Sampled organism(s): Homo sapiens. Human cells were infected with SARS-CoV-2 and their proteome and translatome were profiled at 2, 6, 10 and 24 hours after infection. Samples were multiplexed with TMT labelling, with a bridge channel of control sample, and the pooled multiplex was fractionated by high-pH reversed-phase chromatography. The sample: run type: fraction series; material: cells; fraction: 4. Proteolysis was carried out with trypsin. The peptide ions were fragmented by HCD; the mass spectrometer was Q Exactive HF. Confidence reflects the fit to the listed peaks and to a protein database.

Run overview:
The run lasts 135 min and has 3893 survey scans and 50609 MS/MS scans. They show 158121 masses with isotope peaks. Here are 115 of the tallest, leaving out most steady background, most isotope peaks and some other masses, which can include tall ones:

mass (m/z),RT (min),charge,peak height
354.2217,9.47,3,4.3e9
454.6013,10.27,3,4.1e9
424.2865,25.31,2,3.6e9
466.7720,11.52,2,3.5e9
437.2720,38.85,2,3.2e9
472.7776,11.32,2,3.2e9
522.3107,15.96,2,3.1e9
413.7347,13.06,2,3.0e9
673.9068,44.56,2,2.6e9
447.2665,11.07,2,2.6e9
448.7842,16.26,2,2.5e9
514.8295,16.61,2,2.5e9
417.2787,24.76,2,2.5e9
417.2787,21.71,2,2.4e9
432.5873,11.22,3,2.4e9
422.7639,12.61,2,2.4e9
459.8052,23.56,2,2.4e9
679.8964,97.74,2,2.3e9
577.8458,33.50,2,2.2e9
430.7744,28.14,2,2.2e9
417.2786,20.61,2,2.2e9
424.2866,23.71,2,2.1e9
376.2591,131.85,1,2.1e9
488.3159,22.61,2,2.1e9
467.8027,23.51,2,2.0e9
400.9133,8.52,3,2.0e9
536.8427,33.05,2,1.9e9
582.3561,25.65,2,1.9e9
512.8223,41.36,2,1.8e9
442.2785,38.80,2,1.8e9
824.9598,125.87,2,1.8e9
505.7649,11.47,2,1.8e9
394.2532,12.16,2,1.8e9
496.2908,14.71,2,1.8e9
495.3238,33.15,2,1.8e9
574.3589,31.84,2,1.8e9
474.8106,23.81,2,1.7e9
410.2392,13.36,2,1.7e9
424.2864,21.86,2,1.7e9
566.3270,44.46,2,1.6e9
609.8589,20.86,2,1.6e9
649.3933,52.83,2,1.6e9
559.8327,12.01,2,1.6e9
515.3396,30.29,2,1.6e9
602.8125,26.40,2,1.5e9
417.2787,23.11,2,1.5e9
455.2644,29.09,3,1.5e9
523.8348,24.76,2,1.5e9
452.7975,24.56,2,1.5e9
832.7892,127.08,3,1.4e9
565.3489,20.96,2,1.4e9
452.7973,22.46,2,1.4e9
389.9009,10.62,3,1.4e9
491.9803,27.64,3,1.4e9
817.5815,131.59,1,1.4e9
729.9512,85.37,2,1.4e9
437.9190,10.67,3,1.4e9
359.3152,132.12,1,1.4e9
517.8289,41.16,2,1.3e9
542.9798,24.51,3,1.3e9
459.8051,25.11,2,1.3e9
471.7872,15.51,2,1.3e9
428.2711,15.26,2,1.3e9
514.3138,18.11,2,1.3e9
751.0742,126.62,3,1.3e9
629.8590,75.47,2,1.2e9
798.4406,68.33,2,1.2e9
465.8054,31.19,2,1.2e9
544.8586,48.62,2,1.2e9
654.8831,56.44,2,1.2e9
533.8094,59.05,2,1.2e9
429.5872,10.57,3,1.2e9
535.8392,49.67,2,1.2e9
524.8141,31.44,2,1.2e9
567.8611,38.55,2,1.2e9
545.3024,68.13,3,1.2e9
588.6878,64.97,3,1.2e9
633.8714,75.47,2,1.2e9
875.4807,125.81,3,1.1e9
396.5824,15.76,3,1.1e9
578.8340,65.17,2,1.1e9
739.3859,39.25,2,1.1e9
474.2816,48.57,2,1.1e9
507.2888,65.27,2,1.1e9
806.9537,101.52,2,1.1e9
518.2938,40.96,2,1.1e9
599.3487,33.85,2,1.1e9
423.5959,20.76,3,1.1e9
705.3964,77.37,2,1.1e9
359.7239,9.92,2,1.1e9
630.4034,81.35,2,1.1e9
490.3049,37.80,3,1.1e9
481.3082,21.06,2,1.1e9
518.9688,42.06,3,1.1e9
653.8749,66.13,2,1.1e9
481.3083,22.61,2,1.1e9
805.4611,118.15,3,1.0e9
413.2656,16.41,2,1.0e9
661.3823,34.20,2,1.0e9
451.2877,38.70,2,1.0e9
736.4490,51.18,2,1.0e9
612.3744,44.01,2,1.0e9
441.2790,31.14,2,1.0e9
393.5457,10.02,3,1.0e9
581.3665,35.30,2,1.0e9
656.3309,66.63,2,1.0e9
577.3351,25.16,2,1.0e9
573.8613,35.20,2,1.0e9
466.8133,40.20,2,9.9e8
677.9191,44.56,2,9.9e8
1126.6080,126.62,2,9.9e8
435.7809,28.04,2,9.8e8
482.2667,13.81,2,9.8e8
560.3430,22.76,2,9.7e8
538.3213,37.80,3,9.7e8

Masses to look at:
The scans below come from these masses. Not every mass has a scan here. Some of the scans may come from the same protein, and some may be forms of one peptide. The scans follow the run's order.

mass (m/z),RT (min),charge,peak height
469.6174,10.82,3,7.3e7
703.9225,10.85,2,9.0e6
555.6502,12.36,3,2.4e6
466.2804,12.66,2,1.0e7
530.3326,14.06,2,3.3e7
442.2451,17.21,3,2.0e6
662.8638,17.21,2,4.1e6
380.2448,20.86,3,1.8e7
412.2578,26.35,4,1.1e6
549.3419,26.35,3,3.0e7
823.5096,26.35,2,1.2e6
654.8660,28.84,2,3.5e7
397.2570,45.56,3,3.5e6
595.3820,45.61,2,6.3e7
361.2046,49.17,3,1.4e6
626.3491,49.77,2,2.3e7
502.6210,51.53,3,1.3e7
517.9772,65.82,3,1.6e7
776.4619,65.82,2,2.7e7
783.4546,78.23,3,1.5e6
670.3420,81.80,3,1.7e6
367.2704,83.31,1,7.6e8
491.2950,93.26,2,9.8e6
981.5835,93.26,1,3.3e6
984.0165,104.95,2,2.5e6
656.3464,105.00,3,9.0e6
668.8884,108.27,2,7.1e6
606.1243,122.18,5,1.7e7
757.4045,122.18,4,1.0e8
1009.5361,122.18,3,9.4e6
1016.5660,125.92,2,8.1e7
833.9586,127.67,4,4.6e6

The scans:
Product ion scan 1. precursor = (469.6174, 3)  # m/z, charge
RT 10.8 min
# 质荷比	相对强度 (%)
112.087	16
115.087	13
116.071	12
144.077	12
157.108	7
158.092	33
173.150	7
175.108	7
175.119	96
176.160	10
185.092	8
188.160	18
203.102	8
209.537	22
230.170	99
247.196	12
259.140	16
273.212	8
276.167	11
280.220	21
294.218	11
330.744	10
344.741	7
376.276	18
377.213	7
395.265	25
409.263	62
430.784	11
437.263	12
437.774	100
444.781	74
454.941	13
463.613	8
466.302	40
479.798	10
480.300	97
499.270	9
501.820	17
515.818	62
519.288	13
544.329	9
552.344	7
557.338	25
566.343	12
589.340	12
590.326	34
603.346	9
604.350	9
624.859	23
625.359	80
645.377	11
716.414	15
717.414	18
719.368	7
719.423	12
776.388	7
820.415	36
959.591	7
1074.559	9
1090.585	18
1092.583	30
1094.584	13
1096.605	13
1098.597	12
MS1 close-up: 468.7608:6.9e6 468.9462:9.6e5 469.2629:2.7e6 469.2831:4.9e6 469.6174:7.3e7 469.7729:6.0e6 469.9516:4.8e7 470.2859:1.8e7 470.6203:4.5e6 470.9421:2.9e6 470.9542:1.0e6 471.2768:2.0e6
Fragment ions: 175.119 (y_1), 276.167 (y_2), 377.213 (y_3), 519.288 (y_5), 590.326 (y_6), 719.368 (y_7), 820.415 (y_8), 294.218 (b_1 2+), 344.741 (b_2 2+), 409.263 (b_3 2+), 444.781 (b_4 2+), 959.591 (b_5), 480.300 (b_5 2+), 515.818 (b_6 2+), 566.343 (b_7 2+), 157.108 (y_1-H2O), 158.092 (y_1-NH3), 259.140 (y_2-NH3), 557.338 (b_7-H2O 2+), 463.613 (prec-H2O 3+), 175.108 (TT-CO internal), 185.092 (TT-H2O internal), 203.102 (TT internal), 112.087 (Imm-R-NH3), 230.170 (cleaved tag)
Peptide: (+229.16)-K(+229.16)TEAAATTR, probability 0.99
Source protein: Microtubule-associated protein 4 (MAP4, P27816)

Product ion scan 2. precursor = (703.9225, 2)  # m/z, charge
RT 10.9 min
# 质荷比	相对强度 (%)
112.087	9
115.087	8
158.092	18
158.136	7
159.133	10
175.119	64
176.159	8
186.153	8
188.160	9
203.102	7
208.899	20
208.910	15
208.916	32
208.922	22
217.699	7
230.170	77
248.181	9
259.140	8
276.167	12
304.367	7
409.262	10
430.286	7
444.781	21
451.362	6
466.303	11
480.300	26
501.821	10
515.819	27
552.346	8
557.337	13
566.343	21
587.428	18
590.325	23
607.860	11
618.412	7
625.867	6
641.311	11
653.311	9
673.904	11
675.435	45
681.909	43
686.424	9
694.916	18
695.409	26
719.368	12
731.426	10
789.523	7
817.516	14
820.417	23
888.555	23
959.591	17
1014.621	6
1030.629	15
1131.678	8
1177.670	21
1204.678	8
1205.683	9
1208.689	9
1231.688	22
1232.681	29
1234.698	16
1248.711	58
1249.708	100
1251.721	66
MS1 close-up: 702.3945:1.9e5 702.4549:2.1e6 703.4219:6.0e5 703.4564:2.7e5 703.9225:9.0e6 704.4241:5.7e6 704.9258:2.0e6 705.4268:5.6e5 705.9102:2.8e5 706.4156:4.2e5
The same neutral mass as scan 1, in a different charge state and at about the same time. Recurring here: scan 1's b_5 2+, b_6 2+, b_7 2+, y_1, y_2, y_6, y_7 and y_8.
Fragment ions: 175.119 (y_1), 276.167 (y_2), 590.325 (y_6), 719.368 (y_7), 820.417 (y_8), 587.428 (b_1), 817.516 (b_3), 888.555 (b_4), 444.781 (b_4 2+), 959.591 (b_5), 480.300 (b_5 2+), 1030.629 (b_6), 515.819 (b_6 2+), 1131.678 (b_7), 566.343 (b_7 2+), 158.092 (y_1-NH3), 259.140 (y_2-NH3), 557.337 (b_7-H2O 2+), 607.860 (b_8-H2O 2+), 789.523 (a_3), 694.916 (prec-H2O 2+), 695.409 (prec-NH3 2+), 112.087 (Imm-R-NH3), 230.170 (cleaved tag)
Peptide: (+229.16)-K(+229.16)TEAAATTR, probability 0.99
Source protein: Microtubule-associated protein 4 (MAP4, P27816)

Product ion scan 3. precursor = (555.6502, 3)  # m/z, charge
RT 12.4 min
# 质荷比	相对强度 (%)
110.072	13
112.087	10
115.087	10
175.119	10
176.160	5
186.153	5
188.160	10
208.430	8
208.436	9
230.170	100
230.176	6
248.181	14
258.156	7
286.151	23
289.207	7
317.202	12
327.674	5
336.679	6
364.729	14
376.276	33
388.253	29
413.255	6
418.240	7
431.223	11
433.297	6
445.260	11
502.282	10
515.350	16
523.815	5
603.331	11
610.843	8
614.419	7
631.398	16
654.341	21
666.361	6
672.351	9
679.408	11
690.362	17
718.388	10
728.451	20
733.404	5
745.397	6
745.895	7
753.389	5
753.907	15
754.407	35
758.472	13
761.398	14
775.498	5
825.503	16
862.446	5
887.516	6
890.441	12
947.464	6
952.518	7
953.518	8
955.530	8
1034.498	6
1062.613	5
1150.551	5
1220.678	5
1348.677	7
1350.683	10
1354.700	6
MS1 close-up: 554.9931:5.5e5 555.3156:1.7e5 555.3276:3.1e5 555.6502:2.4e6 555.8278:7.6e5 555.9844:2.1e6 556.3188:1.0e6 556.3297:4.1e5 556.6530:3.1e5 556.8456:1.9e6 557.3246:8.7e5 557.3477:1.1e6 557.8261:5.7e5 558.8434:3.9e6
Fragment ions: 376.276 (y_1), 775.498 (y_5), 388.253 (y_5 2+), 1062.613 (y_8), 1220.678 (y_10), 610.843 (y_10 2+), 317.202 (b_1), 445.260 (b_2), 502.282 (b_3), 603.331 (b_4), 690.362 (b_5), 761.398 (b_6), 890.441 (b_7), 947.464 (b_8), 1034.498 (b_9), 515.350 (y_2-NH3), 614.419 (y_3-NH3), 758.472 (y_5-NH3), 887.516 (y_6-NH3), 666.361 (y_11-NH3 2+), 672.351 (b_5-H2O), 289.207 (a_1), 733.404 (a_6), 862.446 (a_7), 112.087 (Imm-R-NH3), 230.170 (cleaved tag)
Peptide: (+229.16)-SQGTSAEGSVRK(+229.16), probability 0.99
Source protein: Golgin subfamily A member 3 (GOLGA3, Q08378)

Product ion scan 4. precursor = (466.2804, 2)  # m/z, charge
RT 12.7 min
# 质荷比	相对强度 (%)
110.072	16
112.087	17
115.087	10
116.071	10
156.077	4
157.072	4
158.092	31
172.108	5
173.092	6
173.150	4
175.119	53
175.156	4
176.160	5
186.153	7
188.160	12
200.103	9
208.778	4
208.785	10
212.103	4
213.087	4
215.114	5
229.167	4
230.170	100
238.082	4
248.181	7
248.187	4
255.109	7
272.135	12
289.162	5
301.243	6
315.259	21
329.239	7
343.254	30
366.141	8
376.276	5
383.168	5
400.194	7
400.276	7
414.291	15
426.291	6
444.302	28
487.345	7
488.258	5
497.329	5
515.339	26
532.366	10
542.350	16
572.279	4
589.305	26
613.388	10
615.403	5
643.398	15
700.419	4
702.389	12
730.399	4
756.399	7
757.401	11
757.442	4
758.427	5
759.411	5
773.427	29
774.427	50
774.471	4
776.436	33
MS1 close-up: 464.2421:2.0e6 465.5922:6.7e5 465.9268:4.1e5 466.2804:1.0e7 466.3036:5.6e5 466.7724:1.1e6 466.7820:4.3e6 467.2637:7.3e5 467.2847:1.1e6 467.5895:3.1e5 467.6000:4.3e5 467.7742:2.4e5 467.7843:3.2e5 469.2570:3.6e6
Fragment ions: 175.119 (y_1), 589.305 (y_6), 343.254 (b_1), 414.291 (b_2), 542.350 (b_3), 613.388 (b_4), 700.419 (b_5), 757.442 (b_6), 158.092 (y_1-NH3), 215.114 (y_2-NH3), 572.279 (y_6-NH3), 315.259 (a_1), 112.087 (Imm-R-NH3), 230.170 (cleaved tag)
Peptide: (+229.16)-IAQASGR, probability 0.99
Source protein: Disco-interacting protein 2 homolog A (DIP2A, Q14689) (or a close relative)

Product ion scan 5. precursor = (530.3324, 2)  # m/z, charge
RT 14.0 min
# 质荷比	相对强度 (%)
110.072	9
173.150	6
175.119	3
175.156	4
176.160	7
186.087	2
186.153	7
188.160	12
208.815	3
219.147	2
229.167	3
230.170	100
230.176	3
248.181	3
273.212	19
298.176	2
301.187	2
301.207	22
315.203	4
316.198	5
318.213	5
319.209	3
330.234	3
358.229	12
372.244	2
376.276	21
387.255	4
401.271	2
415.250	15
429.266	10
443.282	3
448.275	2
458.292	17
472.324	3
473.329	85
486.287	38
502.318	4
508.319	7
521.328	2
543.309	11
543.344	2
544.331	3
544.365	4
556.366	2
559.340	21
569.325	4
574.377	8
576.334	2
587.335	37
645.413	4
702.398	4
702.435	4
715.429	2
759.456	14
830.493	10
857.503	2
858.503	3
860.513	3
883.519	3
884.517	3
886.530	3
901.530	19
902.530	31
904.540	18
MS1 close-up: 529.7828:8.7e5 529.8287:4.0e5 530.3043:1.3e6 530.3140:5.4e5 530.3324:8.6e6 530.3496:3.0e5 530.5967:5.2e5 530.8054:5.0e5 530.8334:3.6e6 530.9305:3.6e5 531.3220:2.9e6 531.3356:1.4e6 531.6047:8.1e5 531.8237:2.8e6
Fragment ions: 376.276 (y_1), 473.329 (y_2), 574.377 (y_3), 645.413 (y_4), 702.435 (y_5), 759.456 (y_6), 301.207 (b_1), 358.229 (b_2), 415.250 (b_3), 486.287 (b_4), 587.335 (b_5), 556.366 (y_3-H2O), 569.325 (b_5-H2O), 273.212 (a_1), 330.234 (a_2), 387.255 (a_3), 458.292 (a_4), 559.340 (a_5), 521.328 (prec-H2O 2+), 186.087 (GGA internal), 230.170 (cleaved tag)
Peptide: (+229.16)-AGGATPK(+229.16), probability 0.99
Source protein: Histone H1.2 (H1-2, P16403)

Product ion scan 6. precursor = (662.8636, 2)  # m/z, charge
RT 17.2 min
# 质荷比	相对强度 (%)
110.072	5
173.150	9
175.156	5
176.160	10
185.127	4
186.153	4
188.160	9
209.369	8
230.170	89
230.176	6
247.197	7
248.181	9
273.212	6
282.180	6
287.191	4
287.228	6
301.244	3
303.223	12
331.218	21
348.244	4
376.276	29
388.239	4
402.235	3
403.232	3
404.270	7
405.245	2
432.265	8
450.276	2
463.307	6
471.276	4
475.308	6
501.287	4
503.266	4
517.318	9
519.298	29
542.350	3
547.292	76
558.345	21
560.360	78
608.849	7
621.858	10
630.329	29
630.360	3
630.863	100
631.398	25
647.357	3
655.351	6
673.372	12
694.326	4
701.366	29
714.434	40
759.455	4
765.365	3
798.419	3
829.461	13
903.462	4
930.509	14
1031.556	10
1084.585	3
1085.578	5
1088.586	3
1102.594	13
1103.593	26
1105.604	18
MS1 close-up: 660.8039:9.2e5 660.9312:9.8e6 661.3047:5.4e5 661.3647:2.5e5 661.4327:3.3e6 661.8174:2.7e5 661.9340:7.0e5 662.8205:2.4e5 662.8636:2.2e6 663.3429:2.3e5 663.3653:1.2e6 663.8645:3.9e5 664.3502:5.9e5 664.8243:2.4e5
Fragment ions: 376.276 (y_1), 463.307 (y_2), 560.360 (y_3), 631.398 (y_4), 331.218 (b_1), 432.265 (b_2), 547.292 (b_3), 694.326 (b_4), 765.365 (b_5), 542.350 (y_3-H2O), 714.434 (y_5-CH4SO), 829.461 (y_6-CH4SO), 930.509 (y_7-CH4SO), 630.329 (b_4-CH4SO), 701.366 (b_5-CH4SO), 798.419 (b_6-CH4SO), 303.223 (a_1), 404.270 (a_2), 519.298 (a_3), 630.863 (prec-CH4SO 2+), 230.170 (cleaved tag)
Peptide: (+229.16)-TTDM(+15.99)APSK(+229.16), probability 0.99
Source protein: Microtubule-associated protein 4 (MAP4, P27816)

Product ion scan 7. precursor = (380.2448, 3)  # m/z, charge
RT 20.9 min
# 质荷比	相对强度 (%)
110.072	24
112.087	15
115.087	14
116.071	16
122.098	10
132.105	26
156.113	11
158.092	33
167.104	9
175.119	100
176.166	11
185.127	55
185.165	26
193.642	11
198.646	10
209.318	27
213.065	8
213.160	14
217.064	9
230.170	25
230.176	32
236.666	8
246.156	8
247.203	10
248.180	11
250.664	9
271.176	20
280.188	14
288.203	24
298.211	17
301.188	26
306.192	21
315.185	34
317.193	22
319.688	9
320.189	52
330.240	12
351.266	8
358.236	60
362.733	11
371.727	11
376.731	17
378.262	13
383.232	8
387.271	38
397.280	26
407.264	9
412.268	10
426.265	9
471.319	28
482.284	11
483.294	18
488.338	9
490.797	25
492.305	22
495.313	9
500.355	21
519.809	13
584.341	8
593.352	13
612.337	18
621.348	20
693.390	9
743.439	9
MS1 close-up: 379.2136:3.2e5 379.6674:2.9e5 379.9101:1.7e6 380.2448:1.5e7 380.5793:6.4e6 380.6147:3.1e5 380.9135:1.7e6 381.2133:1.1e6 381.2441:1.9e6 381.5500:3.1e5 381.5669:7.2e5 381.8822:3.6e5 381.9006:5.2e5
Fragment ions: no ion series assigned
Peptide: unknown

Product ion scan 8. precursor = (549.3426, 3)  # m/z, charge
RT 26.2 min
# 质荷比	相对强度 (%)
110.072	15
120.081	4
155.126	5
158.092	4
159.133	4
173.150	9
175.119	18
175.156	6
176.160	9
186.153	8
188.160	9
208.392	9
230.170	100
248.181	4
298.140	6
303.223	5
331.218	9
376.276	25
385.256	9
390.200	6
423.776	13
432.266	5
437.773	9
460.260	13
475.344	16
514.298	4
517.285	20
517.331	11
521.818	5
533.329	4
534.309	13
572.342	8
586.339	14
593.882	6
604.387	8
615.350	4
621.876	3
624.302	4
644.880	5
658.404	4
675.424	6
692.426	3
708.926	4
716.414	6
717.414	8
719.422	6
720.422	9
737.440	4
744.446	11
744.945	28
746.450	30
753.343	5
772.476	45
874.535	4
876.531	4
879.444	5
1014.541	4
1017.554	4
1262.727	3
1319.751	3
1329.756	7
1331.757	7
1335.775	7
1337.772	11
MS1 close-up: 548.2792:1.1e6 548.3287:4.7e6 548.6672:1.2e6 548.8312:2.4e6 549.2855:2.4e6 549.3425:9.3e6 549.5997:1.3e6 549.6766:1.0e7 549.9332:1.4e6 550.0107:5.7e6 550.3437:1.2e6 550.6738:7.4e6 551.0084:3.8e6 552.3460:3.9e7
Fragment ions: 376.276 (y_1), 475.344 (y_2), 604.387 (y_3), 675.424 (y_4), 772.476 (y_5), 593.882 (y_7 2+), 658.404 (y_8 2+), 331.218 (b_1), 460.260 (b_2), 517.285 (b_3), 874.535 (b_4), 437.773 (b_4 2+), 521.818 (b_6 2+), 586.339 (b_7 2+), 303.223 (a_1), 432.266 (a_2), 298.140 (PAE internal), 230.170 (cleaved tag)
Peptide: (+229.16)-TEGK(+229.16)PAEVK(+229.16), probability 0.99
Source protein: Microtubule-associated protein 4 (MAP4, P27816)

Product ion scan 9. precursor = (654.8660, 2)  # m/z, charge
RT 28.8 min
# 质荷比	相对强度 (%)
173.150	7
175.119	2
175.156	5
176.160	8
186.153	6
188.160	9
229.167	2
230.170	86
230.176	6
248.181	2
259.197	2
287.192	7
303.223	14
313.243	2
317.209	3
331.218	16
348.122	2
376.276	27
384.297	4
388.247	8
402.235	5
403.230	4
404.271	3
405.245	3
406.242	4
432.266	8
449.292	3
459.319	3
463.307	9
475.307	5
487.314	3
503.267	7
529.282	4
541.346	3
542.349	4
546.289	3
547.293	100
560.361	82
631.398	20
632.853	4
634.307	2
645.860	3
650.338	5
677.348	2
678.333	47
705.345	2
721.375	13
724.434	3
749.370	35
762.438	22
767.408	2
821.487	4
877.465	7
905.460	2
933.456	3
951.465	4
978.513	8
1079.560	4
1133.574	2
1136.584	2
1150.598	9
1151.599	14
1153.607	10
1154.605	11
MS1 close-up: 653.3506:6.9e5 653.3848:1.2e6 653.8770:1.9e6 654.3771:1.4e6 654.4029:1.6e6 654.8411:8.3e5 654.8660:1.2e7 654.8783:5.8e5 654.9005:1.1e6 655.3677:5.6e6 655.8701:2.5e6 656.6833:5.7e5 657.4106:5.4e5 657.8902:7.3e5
Compared with scan 6, the neutral mass is about 16.00 Da lighter. The peaks in common include that scan's b_1, b_2, b_3, y_1, y_2, y_3 and y_4. Shifted by that mass: scan 6's b_4 to 678.333, b_5 to 749.370.
Fragment ions: 376.276 (y_1), 463.307 (y_2), 560.361 (y_3), 631.398 (y_4), 762.438 (y_5), 877.465 (y_6), 978.513 (y_7), 331.218 (b_1), 432.266 (b_2), 547.293 (b_3), 678.333 (b_4), 749.370 (b_5), 933.456 (b_7), 542.349 (y_3-H2O), 529.282 (b_3-H2O), 303.223 (a_1), 404.271 (a_2), 650.338 (a_4), 721.375 (a_5), 905.460 (a_7), 645.860 (prec-H2O 2+), 348.122 (TDM internal), 230.170 (cleaved tag)
Peptide: (+229.16)-TTDMAPSK(+229.16), probability 0.99
Source protein: Microtubule-associated protein 4 (MAP4, P27816)

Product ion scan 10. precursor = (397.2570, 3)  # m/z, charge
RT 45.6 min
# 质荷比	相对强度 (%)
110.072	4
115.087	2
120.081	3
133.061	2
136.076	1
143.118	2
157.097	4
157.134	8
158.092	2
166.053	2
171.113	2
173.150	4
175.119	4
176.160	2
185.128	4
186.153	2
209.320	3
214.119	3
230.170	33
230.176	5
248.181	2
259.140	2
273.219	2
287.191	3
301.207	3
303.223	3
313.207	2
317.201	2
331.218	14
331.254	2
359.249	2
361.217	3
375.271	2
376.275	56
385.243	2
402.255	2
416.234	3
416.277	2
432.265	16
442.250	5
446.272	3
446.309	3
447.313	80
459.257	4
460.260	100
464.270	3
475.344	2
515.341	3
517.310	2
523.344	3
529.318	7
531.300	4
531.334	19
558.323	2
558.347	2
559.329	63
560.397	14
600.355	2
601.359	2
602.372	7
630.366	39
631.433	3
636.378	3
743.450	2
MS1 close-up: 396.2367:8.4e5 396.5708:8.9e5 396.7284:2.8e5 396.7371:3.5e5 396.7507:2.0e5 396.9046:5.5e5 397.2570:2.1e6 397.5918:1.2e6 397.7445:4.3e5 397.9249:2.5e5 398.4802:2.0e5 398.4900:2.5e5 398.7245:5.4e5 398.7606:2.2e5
Fragment ions: 376.275 (y_1), 447.313 (y_2), 560.397 (y_3), 631.433 (y_4), 331.218 (b_1), 460.260 (b_2), 559.329 (b_3), 630.366 (b_4), 743.450 (b_5), 359.249 (y_1-NH3), 442.250 (b_2-H2O), 303.223 (a_1), 432.265 (a_2), 531.334 (a_3), 602.372 (a_4), 143.118 (VA-CO internal), 157.134 (AL-CO internal), 171.113 (VA internal), 185.128 (AL internal), 230.170 (cleaved tag)
Peptide: (+229.16)-TEVALAK(+229.16), probability 0.99
Source protein: Microtubule-associated protein 4 (MAP4, P27816)
Apparently also in the isolation window: (+229.16)-ALDAAAGITR, charge 3, m/z 396.57; its peaks: 175.119 (y_1), 446.272 (y_4), 517.310 (y_5), 529.318 (b_3), 600.355 (b_4)

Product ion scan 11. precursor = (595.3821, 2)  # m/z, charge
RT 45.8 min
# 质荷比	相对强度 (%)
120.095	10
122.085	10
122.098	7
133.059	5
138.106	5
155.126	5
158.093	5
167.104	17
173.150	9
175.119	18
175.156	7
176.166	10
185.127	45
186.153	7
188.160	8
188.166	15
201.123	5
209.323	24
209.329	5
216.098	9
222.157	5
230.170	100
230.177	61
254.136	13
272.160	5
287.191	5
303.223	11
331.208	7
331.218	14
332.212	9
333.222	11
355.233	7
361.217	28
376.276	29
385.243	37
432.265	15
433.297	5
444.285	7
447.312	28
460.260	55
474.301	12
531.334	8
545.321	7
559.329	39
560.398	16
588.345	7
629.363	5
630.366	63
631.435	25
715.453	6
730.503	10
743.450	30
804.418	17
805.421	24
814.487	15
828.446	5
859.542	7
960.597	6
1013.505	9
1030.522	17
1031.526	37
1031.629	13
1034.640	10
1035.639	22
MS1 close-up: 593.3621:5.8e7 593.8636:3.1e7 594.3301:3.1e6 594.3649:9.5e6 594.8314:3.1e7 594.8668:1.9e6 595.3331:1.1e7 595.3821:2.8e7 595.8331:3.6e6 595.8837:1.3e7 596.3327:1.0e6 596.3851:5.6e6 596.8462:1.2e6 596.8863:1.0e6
Same neutral mass as scan 10, at another charge and at about the same time. Shared peaks include that scan's b_2, b_3, b_4, b_5, y_1, y_2, y_3 and y_4.
Fragment ions: 376.276 (y_1), 447.312 (y_2), 560.398 (y_3), 631.435 (y_4), 730.503 (y_5), 859.542 (y_6), 331.218 (b_1), 460.260 (b_2), 559.329 (b_3), 630.366 (b_4), 743.450 (b_5), 814.487 (b_6), 303.223 (a_1), 432.265 (a_2), 531.334 (a_3), 715.453 (a_5), 355.233 (VALA internal), 230.170 (cleaved tag)
Peptide: (+229.16)-TEVALAK(+229.16), probability 0.99
Source protein: Microtubule-associated protein 4 (MAP4, P27816)

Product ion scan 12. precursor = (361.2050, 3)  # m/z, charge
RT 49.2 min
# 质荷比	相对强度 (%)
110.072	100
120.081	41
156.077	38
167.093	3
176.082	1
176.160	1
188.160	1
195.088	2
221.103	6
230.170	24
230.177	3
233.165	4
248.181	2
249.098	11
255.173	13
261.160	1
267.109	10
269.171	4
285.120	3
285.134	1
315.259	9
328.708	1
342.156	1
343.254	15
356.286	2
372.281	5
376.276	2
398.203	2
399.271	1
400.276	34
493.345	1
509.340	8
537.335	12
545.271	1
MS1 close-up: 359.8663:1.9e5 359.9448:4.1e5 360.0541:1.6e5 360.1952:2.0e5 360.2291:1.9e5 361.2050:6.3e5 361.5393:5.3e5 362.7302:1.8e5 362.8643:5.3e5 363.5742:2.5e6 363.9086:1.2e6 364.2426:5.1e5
Fragment ions: 156.077 (y_1), 285.120 (y_2), 398.203 (y_3), 545.271 (y_4), 343.254 (b_1), 400.276 (b_2), 537.335 (b_3), 269.171 (b_3 2+), 267.109 (y_2-H2O), 315.259 (a_1), 372.281 (a_2), 509.340 (a_3), 167.093 (GH-CO internal), 195.088 (GH internal), 233.165 (FL-CO internal), 261.160 (FL internal), 285.134 (HF internal), 342.156 (GHF internal), 110.072 (Imm-H), 120.081 (Imm-F), 230.170 (cleaved tag)
Peptide: (+229.16)-LGHFLEH, probability 0.99
Source protein: D-2-hydroxyglutarate dehydrogenase, mitochondrial (D2HGDH, Q8N465)

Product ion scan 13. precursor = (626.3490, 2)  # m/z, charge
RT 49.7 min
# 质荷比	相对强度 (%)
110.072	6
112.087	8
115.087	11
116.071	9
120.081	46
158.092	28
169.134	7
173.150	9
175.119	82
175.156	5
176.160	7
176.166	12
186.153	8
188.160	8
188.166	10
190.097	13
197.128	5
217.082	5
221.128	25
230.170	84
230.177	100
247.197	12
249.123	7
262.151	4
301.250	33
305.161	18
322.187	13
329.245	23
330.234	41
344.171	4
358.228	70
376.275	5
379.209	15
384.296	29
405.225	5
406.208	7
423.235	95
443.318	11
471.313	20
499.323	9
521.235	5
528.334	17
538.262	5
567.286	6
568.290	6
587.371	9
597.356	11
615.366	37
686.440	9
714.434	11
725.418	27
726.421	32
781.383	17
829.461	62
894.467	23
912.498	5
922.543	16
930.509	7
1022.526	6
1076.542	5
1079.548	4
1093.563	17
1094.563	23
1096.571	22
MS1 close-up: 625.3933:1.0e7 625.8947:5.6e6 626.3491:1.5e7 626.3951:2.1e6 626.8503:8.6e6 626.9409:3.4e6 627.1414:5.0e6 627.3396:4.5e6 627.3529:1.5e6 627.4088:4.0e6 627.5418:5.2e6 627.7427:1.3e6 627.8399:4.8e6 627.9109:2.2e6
Fragment ions: 175.119 (y_1), 322.187 (y_2), 423.235 (y_3), 538.262 (y_4), 781.383 (y_7), 894.467 (y_8), 358.228 (b_1), 471.313 (b_2), 528.334 (b_3), 615.366 (b_4), 714.434 (b_5), 829.461 (b_6), 930.509 (b_7), 158.092 (y_1-NH3), 305.161 (y_2-NH3), 405.225 (y_3-H2O), 406.208 (y_3-NH3), 521.235 (y_4-NH3), 597.356 (b_4-H2O), 912.498 (b_7-H2O), 330.234 (a_1), 443.318 (a_2), 587.371 (a_4), 686.440 (a_5), 217.082 (DT internal), 221.128 (TF-CO internal), 249.123 (TF internal), 112.087 (Imm-R-NH3), 120.081 (Imm-F), 230.170 (cleaved tag)
Peptide: (+229.16)-QIGSVDTFR, probability 0.99
Source protein: Sialidase-1 (NEU1, Q99519)

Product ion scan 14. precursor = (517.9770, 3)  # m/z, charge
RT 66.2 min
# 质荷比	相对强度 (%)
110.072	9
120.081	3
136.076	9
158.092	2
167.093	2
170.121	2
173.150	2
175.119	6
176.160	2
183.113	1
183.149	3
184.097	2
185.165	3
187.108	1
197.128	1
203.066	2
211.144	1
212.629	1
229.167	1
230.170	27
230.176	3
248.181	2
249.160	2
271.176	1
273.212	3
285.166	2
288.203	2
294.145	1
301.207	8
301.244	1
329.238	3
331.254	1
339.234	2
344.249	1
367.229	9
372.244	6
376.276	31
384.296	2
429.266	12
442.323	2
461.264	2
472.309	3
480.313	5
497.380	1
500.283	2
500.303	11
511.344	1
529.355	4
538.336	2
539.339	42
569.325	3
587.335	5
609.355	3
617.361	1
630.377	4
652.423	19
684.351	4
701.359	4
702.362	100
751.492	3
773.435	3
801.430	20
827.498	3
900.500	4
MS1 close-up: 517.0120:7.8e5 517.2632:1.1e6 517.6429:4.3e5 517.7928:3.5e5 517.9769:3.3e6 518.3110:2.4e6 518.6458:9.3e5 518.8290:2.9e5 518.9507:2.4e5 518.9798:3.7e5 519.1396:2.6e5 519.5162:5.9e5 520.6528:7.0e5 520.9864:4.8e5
Fragment ions: 376.276 (y_1), 539.339 (y_2), 652.423 (y_3), 751.492 (y_4), 301.207 (b_1), 372.244 (b_2), 429.266 (b_3), 500.303 (b_4), 587.335 (b_5), 702.362 (b_6), 801.430 (b_7), 900.500 (b_8), 617.361 (y_10-H2O 2+), 569.325 (b_5-H2O), 684.351 (b_6-H2O), 273.212 (a_1), 344.249 (a_2), 472.309 (a_4), 773.435 (a_7), 203.066 (SD internal), 136.076 (Imm-Y), 230.170 (cleaved tag)
Peptide: (+229.16)-AAGASDVVLYK(+229.16), probability 0.99
Source protein: Phenylalanine--tRNA ligase beta subunit (FARSB, Q9NSD9)

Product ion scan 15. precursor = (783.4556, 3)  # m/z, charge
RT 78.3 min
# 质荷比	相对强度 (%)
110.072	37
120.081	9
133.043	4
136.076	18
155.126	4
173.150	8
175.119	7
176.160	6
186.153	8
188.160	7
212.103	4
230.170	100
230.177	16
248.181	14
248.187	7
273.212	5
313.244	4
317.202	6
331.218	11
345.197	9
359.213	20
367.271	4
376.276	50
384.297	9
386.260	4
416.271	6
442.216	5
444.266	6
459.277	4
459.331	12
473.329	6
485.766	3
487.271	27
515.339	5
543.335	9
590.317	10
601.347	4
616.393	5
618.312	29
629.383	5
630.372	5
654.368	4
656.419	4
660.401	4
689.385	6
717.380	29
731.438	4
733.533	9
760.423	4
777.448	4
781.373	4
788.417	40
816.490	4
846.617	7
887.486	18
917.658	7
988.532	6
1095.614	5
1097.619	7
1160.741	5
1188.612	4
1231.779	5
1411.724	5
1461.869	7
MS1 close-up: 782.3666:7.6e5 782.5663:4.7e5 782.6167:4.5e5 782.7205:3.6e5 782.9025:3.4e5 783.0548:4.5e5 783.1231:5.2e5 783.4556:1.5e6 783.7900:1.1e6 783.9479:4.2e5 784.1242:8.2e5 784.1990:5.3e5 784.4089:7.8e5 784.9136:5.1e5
Fragment ions: 376.276 (y_1), 733.533 (y_2), 367.271 (y_2 2+), 846.617 (y_3), 917.658 (y_4), 459.331 (y_4 2+), 1160.741 (y_6), 1231.779 (y_7), 616.393 (y_7 2+), 1461.869 (y_9), 731.438 (y_9 2+), 816.490 (y_11 2+), 359.213 (b_1), 487.271 (b_2), 618.312 (b_3), 717.380 (b_4), 788.417 (b_5), 887.486 (b_6), 988.532 (b_7), 1188.612 (b_9), 515.339 (y_5-NH3 2+), 331.218 (a_1), 459.277 (a_2), 590.317 (a_3), 689.385 (a_4), 760.423 (a_5), 777.448 (prec-H2O 3+), 230.170 (cleaved tag)
Peptide: (+229.16)-EQMVAVTEANEALK(+229.16)K(+229.16), probability 0.99
Source protein: Golgin subfamily A member 3 (GOLGA3, Q08378)

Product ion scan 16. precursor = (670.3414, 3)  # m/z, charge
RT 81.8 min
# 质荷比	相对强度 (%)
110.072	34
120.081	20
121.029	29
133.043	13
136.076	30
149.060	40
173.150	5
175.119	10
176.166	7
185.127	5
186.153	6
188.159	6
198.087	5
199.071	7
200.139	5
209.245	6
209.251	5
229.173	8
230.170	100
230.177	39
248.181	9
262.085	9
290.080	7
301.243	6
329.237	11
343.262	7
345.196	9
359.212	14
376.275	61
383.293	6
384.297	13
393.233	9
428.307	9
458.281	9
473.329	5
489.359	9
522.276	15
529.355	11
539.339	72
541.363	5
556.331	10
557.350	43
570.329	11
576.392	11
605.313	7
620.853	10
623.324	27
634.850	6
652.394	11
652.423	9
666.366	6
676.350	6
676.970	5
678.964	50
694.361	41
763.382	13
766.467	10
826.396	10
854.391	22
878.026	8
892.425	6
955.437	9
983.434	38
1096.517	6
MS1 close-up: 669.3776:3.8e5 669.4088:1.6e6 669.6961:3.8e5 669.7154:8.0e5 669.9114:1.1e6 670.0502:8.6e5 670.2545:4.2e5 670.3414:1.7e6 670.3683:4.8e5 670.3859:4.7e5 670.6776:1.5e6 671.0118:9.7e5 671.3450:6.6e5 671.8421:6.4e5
Fragment ions: 376.275 (y_1), 539.339 (y_2), 652.423 (y_3), 766.467 (y_4), 359.212 (b_1), 522.276 (b_2), 623.324 (b_3), 694.361 (b_4), 854.391 (b_5), 983.434 (b_6), 1096.517 (b_7), 605.313 (b_3-H2O), 676.350 (b_4-H2O), 666.366 (a_4), 826.396 (a_5), 955.437 (a_6), 133.043 (Imm-C(cam)), 136.076 (Imm-Y), 230.170 (cleaved tag)
Peptide: (+229.16)-EYTAC(+57.02)ELM(+15.99)NIYK(+229.16), probability 0.99
Source protein: Phenylalanine--tRNA ligase beta subunit (FARSB, Q9NSD9)

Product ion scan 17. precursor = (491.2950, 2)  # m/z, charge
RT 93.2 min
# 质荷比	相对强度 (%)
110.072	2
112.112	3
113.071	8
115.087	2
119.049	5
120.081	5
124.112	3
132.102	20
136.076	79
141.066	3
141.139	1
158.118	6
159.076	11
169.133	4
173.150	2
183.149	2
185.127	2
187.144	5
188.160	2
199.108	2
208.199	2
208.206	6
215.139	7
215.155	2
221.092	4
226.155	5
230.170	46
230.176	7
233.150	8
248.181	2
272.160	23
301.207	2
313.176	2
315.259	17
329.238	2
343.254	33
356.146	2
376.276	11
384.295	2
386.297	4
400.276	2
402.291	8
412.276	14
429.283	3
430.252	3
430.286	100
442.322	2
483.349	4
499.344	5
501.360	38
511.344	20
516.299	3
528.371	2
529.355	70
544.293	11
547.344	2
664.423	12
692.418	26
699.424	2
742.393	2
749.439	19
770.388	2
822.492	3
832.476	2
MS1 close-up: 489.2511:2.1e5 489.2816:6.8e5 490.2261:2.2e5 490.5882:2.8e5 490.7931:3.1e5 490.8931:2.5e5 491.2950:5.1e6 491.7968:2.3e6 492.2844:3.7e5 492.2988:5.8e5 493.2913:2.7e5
Fragment ions: 132.102 (y_1), 233.150 (y_2), 343.254 (b_1), 430.286 (b_2), 529.355 (b_3), 692.418 (b_4), 749.439 (b_5), 215.139 (y_2-H2O), 272.160 (y_3-H2O), 412.276 (b_2-H2O), 511.344 (b_3-H2O), 832.476 (b_6-H2O), 315.259 (a_1), 402.291 (a_2), 501.360 (a_3), 664.423 (a_4), 141.066 (GT-H2O internal), 159.076 (GT internal), 221.092 (YG internal), 136.076 (Imm-Y), 230.170 (cleaved tag)
Peptide: (+229.16)-ISVYGTL, probability 0.99
Source protein: Sialidase-1 (NEU1, Q99519)

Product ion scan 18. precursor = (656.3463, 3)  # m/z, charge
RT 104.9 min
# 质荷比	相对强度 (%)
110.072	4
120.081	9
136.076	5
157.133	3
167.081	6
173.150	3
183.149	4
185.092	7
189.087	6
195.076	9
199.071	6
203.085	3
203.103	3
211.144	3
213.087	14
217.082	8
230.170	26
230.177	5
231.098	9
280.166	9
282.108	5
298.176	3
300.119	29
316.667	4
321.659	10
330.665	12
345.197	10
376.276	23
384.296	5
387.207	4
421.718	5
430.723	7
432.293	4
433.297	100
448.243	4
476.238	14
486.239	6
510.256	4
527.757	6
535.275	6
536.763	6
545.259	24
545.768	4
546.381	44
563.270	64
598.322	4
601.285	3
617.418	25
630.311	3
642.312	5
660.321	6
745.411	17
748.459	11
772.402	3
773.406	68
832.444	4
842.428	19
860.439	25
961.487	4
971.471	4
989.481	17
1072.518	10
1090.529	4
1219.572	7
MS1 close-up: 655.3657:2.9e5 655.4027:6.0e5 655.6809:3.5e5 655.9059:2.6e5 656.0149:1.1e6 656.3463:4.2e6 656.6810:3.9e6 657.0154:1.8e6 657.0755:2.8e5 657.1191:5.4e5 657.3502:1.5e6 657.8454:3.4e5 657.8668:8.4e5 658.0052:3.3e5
Fragment ions: 376.276 (y_1), 433.297 (y_2), 546.381 (y_3), 617.418 (y_4), 748.459 (y_5), 345.197 (b_1), 476.238 (b_2), 563.270 (b_3), 660.321 (b_4), 773.406 (b_5), 860.439 (b_6), 989.481 (b_7), 1090.529 (b_8), 1219.572 (b_9), 545.259 (b_3-H2O), 642.312 (b_4-H2O), 842.428 (b_6-H2O), 971.471 (b_7-H2O), 1072.518 (b_8-H2O), 448.243 (a_2), 535.275 (a_3), 745.411 (a_5), 832.444 (a_6), 961.487 (a_7), 167.081 (SP-H2O internal), 183.149 (PL-CO internal), 185.092 (SP internal), 189.087 (SE-CO internal), 199.071 (SE-H2O internal), 203.085 (MA internal), 203.103 (ET-CO internal), 211.144 (PL internal), 213.087 (ET-H2O internal), 217.082 (SE internal), 231.098 (ET internal), 280.166 (SPL-H2O internal), 298.176 (SPL internal), 230.170 (cleaved tag)
Peptide: (+229.16)-DMSPLSETEMALGK(+229.16), probability 0.99
Source protein: Microtubule-associated protein 4 (MAP4, P27816)

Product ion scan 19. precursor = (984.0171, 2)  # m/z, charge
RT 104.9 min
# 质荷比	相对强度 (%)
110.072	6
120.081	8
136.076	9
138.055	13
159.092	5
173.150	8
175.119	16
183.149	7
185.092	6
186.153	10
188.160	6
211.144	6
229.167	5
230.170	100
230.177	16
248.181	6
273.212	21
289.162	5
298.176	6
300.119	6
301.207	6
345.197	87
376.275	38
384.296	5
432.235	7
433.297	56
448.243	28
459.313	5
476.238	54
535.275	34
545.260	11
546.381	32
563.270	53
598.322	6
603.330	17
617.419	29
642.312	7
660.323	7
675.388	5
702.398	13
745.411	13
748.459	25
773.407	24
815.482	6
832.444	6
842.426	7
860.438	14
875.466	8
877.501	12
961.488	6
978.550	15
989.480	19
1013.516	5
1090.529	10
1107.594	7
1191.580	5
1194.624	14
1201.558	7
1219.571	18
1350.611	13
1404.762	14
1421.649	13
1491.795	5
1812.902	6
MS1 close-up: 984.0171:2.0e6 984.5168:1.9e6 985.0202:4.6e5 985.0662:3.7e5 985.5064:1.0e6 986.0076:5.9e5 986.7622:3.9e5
Same neutral mass as scan 18, at another charge and at about the same time. The peaks in common include that scan's b_7, b_8, b_9, y_1, y_2, y_3, y_4 and y_5.
Fragment ions: 376.275 (y_1), 433.297 (y_2), 546.381 (y_3), 617.419 (y_4), 748.459 (y_5), 877.501 (y_6), 978.550 (y_7), 1107.594 (y_8), 1194.624 (y_9), 1404.762 (y_11), 1491.795 (y_12), 345.197 (b_1), 476.238 (b_2), 563.270 (b_3), 660.323 (b_4), 773.407 (b_5), 860.438 (b_6), 989.480 (b_7), 1090.529 (b_8), 1219.571 (b_9), 1350.611 (b_10), 1421.649 (b_11), 545.260 (b_3-H2O), 642.312 (b_4-H2O), 842.426 (b_6-H2O), 1201.558 (b_9-H2O), 448.243 (a_2), 535.275 (a_3), 745.411 (a_5), 832.444 (a_6), 961.488 (a_7), 1191.580 (a_9), 183.149 (PL-CO internal), 185.092 (SP internal), 211.144 (PL internal), 298.176 (SPL internal), 230.170 (cleaved tag)
Peptide: (+229.16)-DMSPLSETEMALGK(+229.16), probability 0.99
Source protein: Microtubule-associated protein 4 (MAP4, P27816)

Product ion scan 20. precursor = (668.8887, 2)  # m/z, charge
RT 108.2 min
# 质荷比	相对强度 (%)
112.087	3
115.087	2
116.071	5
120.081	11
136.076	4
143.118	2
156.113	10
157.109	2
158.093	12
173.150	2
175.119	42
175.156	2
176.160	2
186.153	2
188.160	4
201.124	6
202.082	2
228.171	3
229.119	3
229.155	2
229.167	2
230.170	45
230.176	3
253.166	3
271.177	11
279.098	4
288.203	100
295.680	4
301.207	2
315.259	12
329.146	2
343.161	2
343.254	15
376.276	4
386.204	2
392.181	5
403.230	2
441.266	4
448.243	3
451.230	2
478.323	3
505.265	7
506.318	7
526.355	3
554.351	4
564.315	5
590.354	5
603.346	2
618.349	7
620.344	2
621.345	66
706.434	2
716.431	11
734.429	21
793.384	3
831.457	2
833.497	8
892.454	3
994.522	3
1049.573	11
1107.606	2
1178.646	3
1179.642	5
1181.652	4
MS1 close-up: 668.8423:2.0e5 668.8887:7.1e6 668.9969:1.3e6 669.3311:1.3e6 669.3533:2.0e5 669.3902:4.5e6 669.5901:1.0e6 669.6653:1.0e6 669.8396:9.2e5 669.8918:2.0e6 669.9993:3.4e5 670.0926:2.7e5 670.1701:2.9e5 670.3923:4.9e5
Fragment ions: 175.119 (y_1), 288.203 (y_2), 403.230 (y_3), 603.346 (y_5), 716.431 (y_6), 831.457 (y_7), 994.522 (y_8), 343.254 (b_1), 506.318 (b_2), 621.345 (b_3), 734.429 (b_4), 833.497 (b_5), 1049.573 (b_7), 157.109 (y_1-H2O), 158.093 (y_1-NH3), 271.177 (y_2-NH3), 386.204 (y_3-NH3), 315.259 (a_1), 478.323 (a_2), 706.434 (a_4), 201.124 (VT internal), 229.119 (DI internal), 279.098 (YD internal), 392.181 (YDI internal), 112.087 (Imm-R-NH3), 136.076 (Imm-Y), 230.170 (cleaved tag)
Peptide: (+229.16)-LYDIVTDLR, probability 0.99
Source protein: D-2-hydroxyglutarate dehydrogenase, mitochondrial (D2HGDH, Q8N465)

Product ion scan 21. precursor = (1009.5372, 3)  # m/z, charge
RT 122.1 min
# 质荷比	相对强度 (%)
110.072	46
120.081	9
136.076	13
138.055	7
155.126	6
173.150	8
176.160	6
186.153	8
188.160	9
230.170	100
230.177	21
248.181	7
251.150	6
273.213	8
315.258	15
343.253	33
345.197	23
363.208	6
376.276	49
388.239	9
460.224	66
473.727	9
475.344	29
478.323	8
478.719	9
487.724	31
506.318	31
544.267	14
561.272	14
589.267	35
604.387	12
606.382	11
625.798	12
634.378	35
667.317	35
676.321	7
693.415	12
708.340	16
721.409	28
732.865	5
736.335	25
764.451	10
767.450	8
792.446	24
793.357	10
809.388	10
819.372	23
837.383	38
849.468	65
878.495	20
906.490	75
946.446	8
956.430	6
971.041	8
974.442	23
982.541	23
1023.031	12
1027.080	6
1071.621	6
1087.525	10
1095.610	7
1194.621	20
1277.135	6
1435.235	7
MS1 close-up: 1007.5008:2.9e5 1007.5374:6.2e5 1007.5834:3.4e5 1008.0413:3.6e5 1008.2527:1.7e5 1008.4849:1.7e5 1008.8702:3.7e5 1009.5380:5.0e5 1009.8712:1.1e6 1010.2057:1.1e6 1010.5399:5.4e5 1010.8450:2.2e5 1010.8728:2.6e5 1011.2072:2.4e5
Fragment ions: 376.276 (y_1), 475.344 (y_2), 604.387 (y_3), 767.450 (y_4), 982.541 (y_6), 1194.621 (y_8), 1027.080 (y_15 2+), 1095.610 (y_16 2+), 345.197 (b_1), 460.224 (b_2), 589.267 (b_3), 736.335 (b_4), 837.383 (b_5), 974.442 (b_6), 487.724 (b_6 2+), 1087.525 (b_7), 544.267 (b_7 2+), 625.798 (b_8 2+), 676.321 (b_9 2+), 732.865 (b_10 2+), 1023.031 (b_15 2+), 819.372 (b_5-H2O), 956.430 (b_6-H2O), 478.719 (b_6-H2O 2+), 667.317 (b_9-H2O 2+), 561.272 (a_3), 708.340 (a_4), 809.388 (a_5), 946.446 (a_6), 251.150 (HL internal), 110.072 (Imm-H), 120.081 (Imm-F), 136.076 (Imm-Y), 230.170 (cleaved tag)
Peptide: (+229.16)-DDEFTHLYTLIVRPDNTYEVK(+229.16), probability 0.99
Source protein: Calreticulin (CALR, P27797)

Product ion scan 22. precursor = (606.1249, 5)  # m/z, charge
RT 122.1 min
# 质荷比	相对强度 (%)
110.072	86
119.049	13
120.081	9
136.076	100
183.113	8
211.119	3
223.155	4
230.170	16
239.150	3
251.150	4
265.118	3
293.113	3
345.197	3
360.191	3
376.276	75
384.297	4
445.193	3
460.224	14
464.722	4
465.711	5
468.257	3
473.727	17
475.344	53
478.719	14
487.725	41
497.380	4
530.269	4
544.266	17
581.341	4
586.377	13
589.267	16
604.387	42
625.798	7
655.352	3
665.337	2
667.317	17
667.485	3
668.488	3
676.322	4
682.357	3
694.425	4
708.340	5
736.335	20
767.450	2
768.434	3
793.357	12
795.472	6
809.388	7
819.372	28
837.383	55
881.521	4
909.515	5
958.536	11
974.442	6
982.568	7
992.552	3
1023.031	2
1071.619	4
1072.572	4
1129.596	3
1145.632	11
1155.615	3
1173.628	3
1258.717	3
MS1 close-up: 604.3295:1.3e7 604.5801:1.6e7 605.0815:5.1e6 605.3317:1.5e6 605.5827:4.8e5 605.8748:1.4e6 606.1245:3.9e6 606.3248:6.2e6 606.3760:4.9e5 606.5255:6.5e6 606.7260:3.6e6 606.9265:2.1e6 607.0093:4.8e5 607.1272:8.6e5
Same neutral mass as scan 21, in a different charge state and at about the same time. Recurring here: scan 21's b_7 2+, b_8 2+, b_9 2+, b_15 2+, y_1, y_2, y_3 and y_4.
Fragment ions: 376.276 (y_1), 475.344 (y_2), 604.387 (y_3), 767.450 (y_4), 345.197 (b_1), 460.224 (b_2), 589.267 (b_3), 736.335 (b_4), 837.383 (b_5), 974.442 (b_6), 487.725 (b_6 2+), 544.266 (b_7 2+), 625.798 (b_8 2+), 676.322 (b_9 2+), 1023.031 (b_15 2+), 682.357 (b_15 3+), 586.377 (y_3-H2O), 819.372 (b_5-H2O), 478.719 (b_6-H2O 2+), 667.317 (b_9-H2O 2+), 708.340 (a_4), 809.388 (a_5), 223.155 (HL-CO internal), 251.150 (HL internal), 265.118 (YT internal), 293.113 (YE internal), 468.257 (VRPD internal), 110.072 (Imm-H), 120.081 (Imm-F), 136.076 (Imm-Y), 230.170 (cleaved tag)
Peptide: (+229.16)-DDEFTHLYTLIVRPDNTYEVK(+229.16), probability 0.99
Source protein: Calreticulin (CALR, P27797)

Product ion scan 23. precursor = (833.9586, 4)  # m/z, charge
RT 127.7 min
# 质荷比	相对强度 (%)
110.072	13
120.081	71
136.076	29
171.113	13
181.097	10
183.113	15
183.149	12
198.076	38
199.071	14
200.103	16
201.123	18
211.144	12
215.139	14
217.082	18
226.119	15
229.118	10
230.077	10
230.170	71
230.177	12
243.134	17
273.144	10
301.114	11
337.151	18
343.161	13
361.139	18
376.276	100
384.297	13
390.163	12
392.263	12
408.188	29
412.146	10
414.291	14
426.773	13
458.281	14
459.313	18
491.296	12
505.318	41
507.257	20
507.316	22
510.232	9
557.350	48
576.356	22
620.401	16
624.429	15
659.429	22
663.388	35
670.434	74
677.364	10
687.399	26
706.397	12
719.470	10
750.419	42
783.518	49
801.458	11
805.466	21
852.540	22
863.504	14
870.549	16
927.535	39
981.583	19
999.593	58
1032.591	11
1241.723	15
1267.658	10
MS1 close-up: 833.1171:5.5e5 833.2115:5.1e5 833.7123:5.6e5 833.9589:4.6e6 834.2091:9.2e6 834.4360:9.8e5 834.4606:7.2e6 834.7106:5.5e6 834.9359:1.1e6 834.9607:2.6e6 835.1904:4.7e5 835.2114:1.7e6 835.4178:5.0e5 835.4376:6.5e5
Fragment ions: 376.276 (y_1), 505.318 (y_2), 576.356 (y_3), 663.388 (y_4), 750.419 (y_5), 863.504 (y_6), 1267.658 (y_10), 458.281 (b_2), 557.350 (b_3), 670.434 (b_4), 783.518 (b_5), 870.549 (b_6), 999.593 (b_7), 1241.723 (b_9), 852.540 (b_6-H2O), 981.583 (b_7-H2O), 301.114 (AND internal), 343.161 (NDI internal), 230.170 (cleaved tag)
Peptide: (+229.16)-DLVLLSEIEVAQANDIISSTEISSAEK(+229.16), probability 0.99
Source protein: Microtubule-associated protein 4 (MAP4, P27816)

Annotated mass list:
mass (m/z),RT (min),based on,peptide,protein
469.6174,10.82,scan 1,(+229.16)-K(+229.16)TEAAATTR,MAP4
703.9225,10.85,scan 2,(+229.16)-K(+229.16)TEAAATTR,MAP4
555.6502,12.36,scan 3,(+229.16)-SQGTSAEGSVRK(+229.16),GOLGA3
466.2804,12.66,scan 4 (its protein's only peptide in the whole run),(+229.16)-IAQASGR,DIP2A (or a close relative) (rests on one peptide)
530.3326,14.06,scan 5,(+229.16)-AGGATPK(+229.16),H1-2
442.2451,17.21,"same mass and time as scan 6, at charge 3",(+229.16)-TTDM(+15.99)APSK(+229.16),MAP4
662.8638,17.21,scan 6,(+229.16)-TTDM(+15.99)APSK(+229.16),MAP4
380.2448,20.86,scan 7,unknown,-
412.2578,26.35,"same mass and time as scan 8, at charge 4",(+229.16)-TEGK(+229.16)PAEVK(+229.16),MAP4
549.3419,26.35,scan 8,(+229.16)-TEGK(+229.16)PAEVK(+229.16),MAP4
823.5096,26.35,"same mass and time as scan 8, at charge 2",(+229.16)-TEGK(+229.16)PAEVK(+229.16),MAP4
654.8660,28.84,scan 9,(+229.16)-TTDMAPSK(+229.16),MAP4
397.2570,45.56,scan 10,(+229.16)-TEVALAK(+229.16),MAP4
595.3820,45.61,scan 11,(+229.16)-TEVALAK(+229.16),MAP4
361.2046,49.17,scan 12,(+229.16)-LGHFLEH,D2HGDH
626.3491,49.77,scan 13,(+229.16)-QIGSVDTFR,NEU1
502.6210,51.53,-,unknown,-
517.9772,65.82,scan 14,(+229.16)-AAGASDVVLYK(+229.16),FARSB
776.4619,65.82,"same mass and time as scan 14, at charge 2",(+229.16)-AAGASDVVLYK(+229.16),FARSB
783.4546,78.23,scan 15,(+229.16)-EQMVAVTEANEALK(+229.16)K(+229.16),GOLGA3
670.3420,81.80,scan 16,(+229.16)-EYTAC(+57.02)ELM(+15.99)NIYK(+229.16),FARSB
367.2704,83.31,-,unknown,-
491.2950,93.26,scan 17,(+229.16)-ISVYGTL,NEU1
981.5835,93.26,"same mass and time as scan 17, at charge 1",(+229.16)-ISVYGTL,NEU1
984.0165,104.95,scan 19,(+229.16)-DMSPLSETEMALGK(+229.16),MAP4
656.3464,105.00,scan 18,(+229.16)-DMSPLSETEMALGK(+229.16),MAP4
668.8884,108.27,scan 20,(+229.16)-LYDIVTDLR,D2HGDH
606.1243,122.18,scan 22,(+229.16)-DDEFTHLYTLIVRPDNTYEVK(+229.16),CALR
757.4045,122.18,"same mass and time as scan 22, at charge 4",(+229.16)-DDEFTHLYTLIVRPDNTYEVK(+229.16),CALR
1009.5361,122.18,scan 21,(+229.16)-DDEFTHLYTLIVRPDNTYEVK(+229.16),CALR
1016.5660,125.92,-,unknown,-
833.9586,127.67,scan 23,(+229.16)-DLVLLSEIEVAQANDIISSTEISSAEK(+229.16),MAP4

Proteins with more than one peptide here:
- Scans 1, 2, 6, 8, 9, 10, 11, 18, 19 and 23: 6 peptides of Microtubule-associated protein 4 (MAP4, P27816). These scans cover residues 247-254, 270-276, 409-435, 505-518, 839-847 and 959-967 of its 1152 residues.
- Scans 3 and 15: 2 peptides of Golgin subfamily A member 3 (GOLGA3, Q08378). These scans cover residues 107-118 and 944-958 of its 1498 residues.
- Scans 12 and 20: 2 peptides of D-2-hydroxyglutarate dehydrogenase, mitochondrial (D2HGDH, Q8N465). These scans cover residues 354-360 and 411-419 of its 521 residues.
- Scans 13 and 17: 2 peptides of Sialidase-1 (NEU1, Q99519). These scans cover residues 70-78 and 409-415 of its 415 residues.
- Scans 14 and 16: 2 peptides of Phenylalanine--tRNA ligase beta subunit (FARSB, Q9NSD9). These scans cover residues 54-64 and 191-202 of its 589 residues.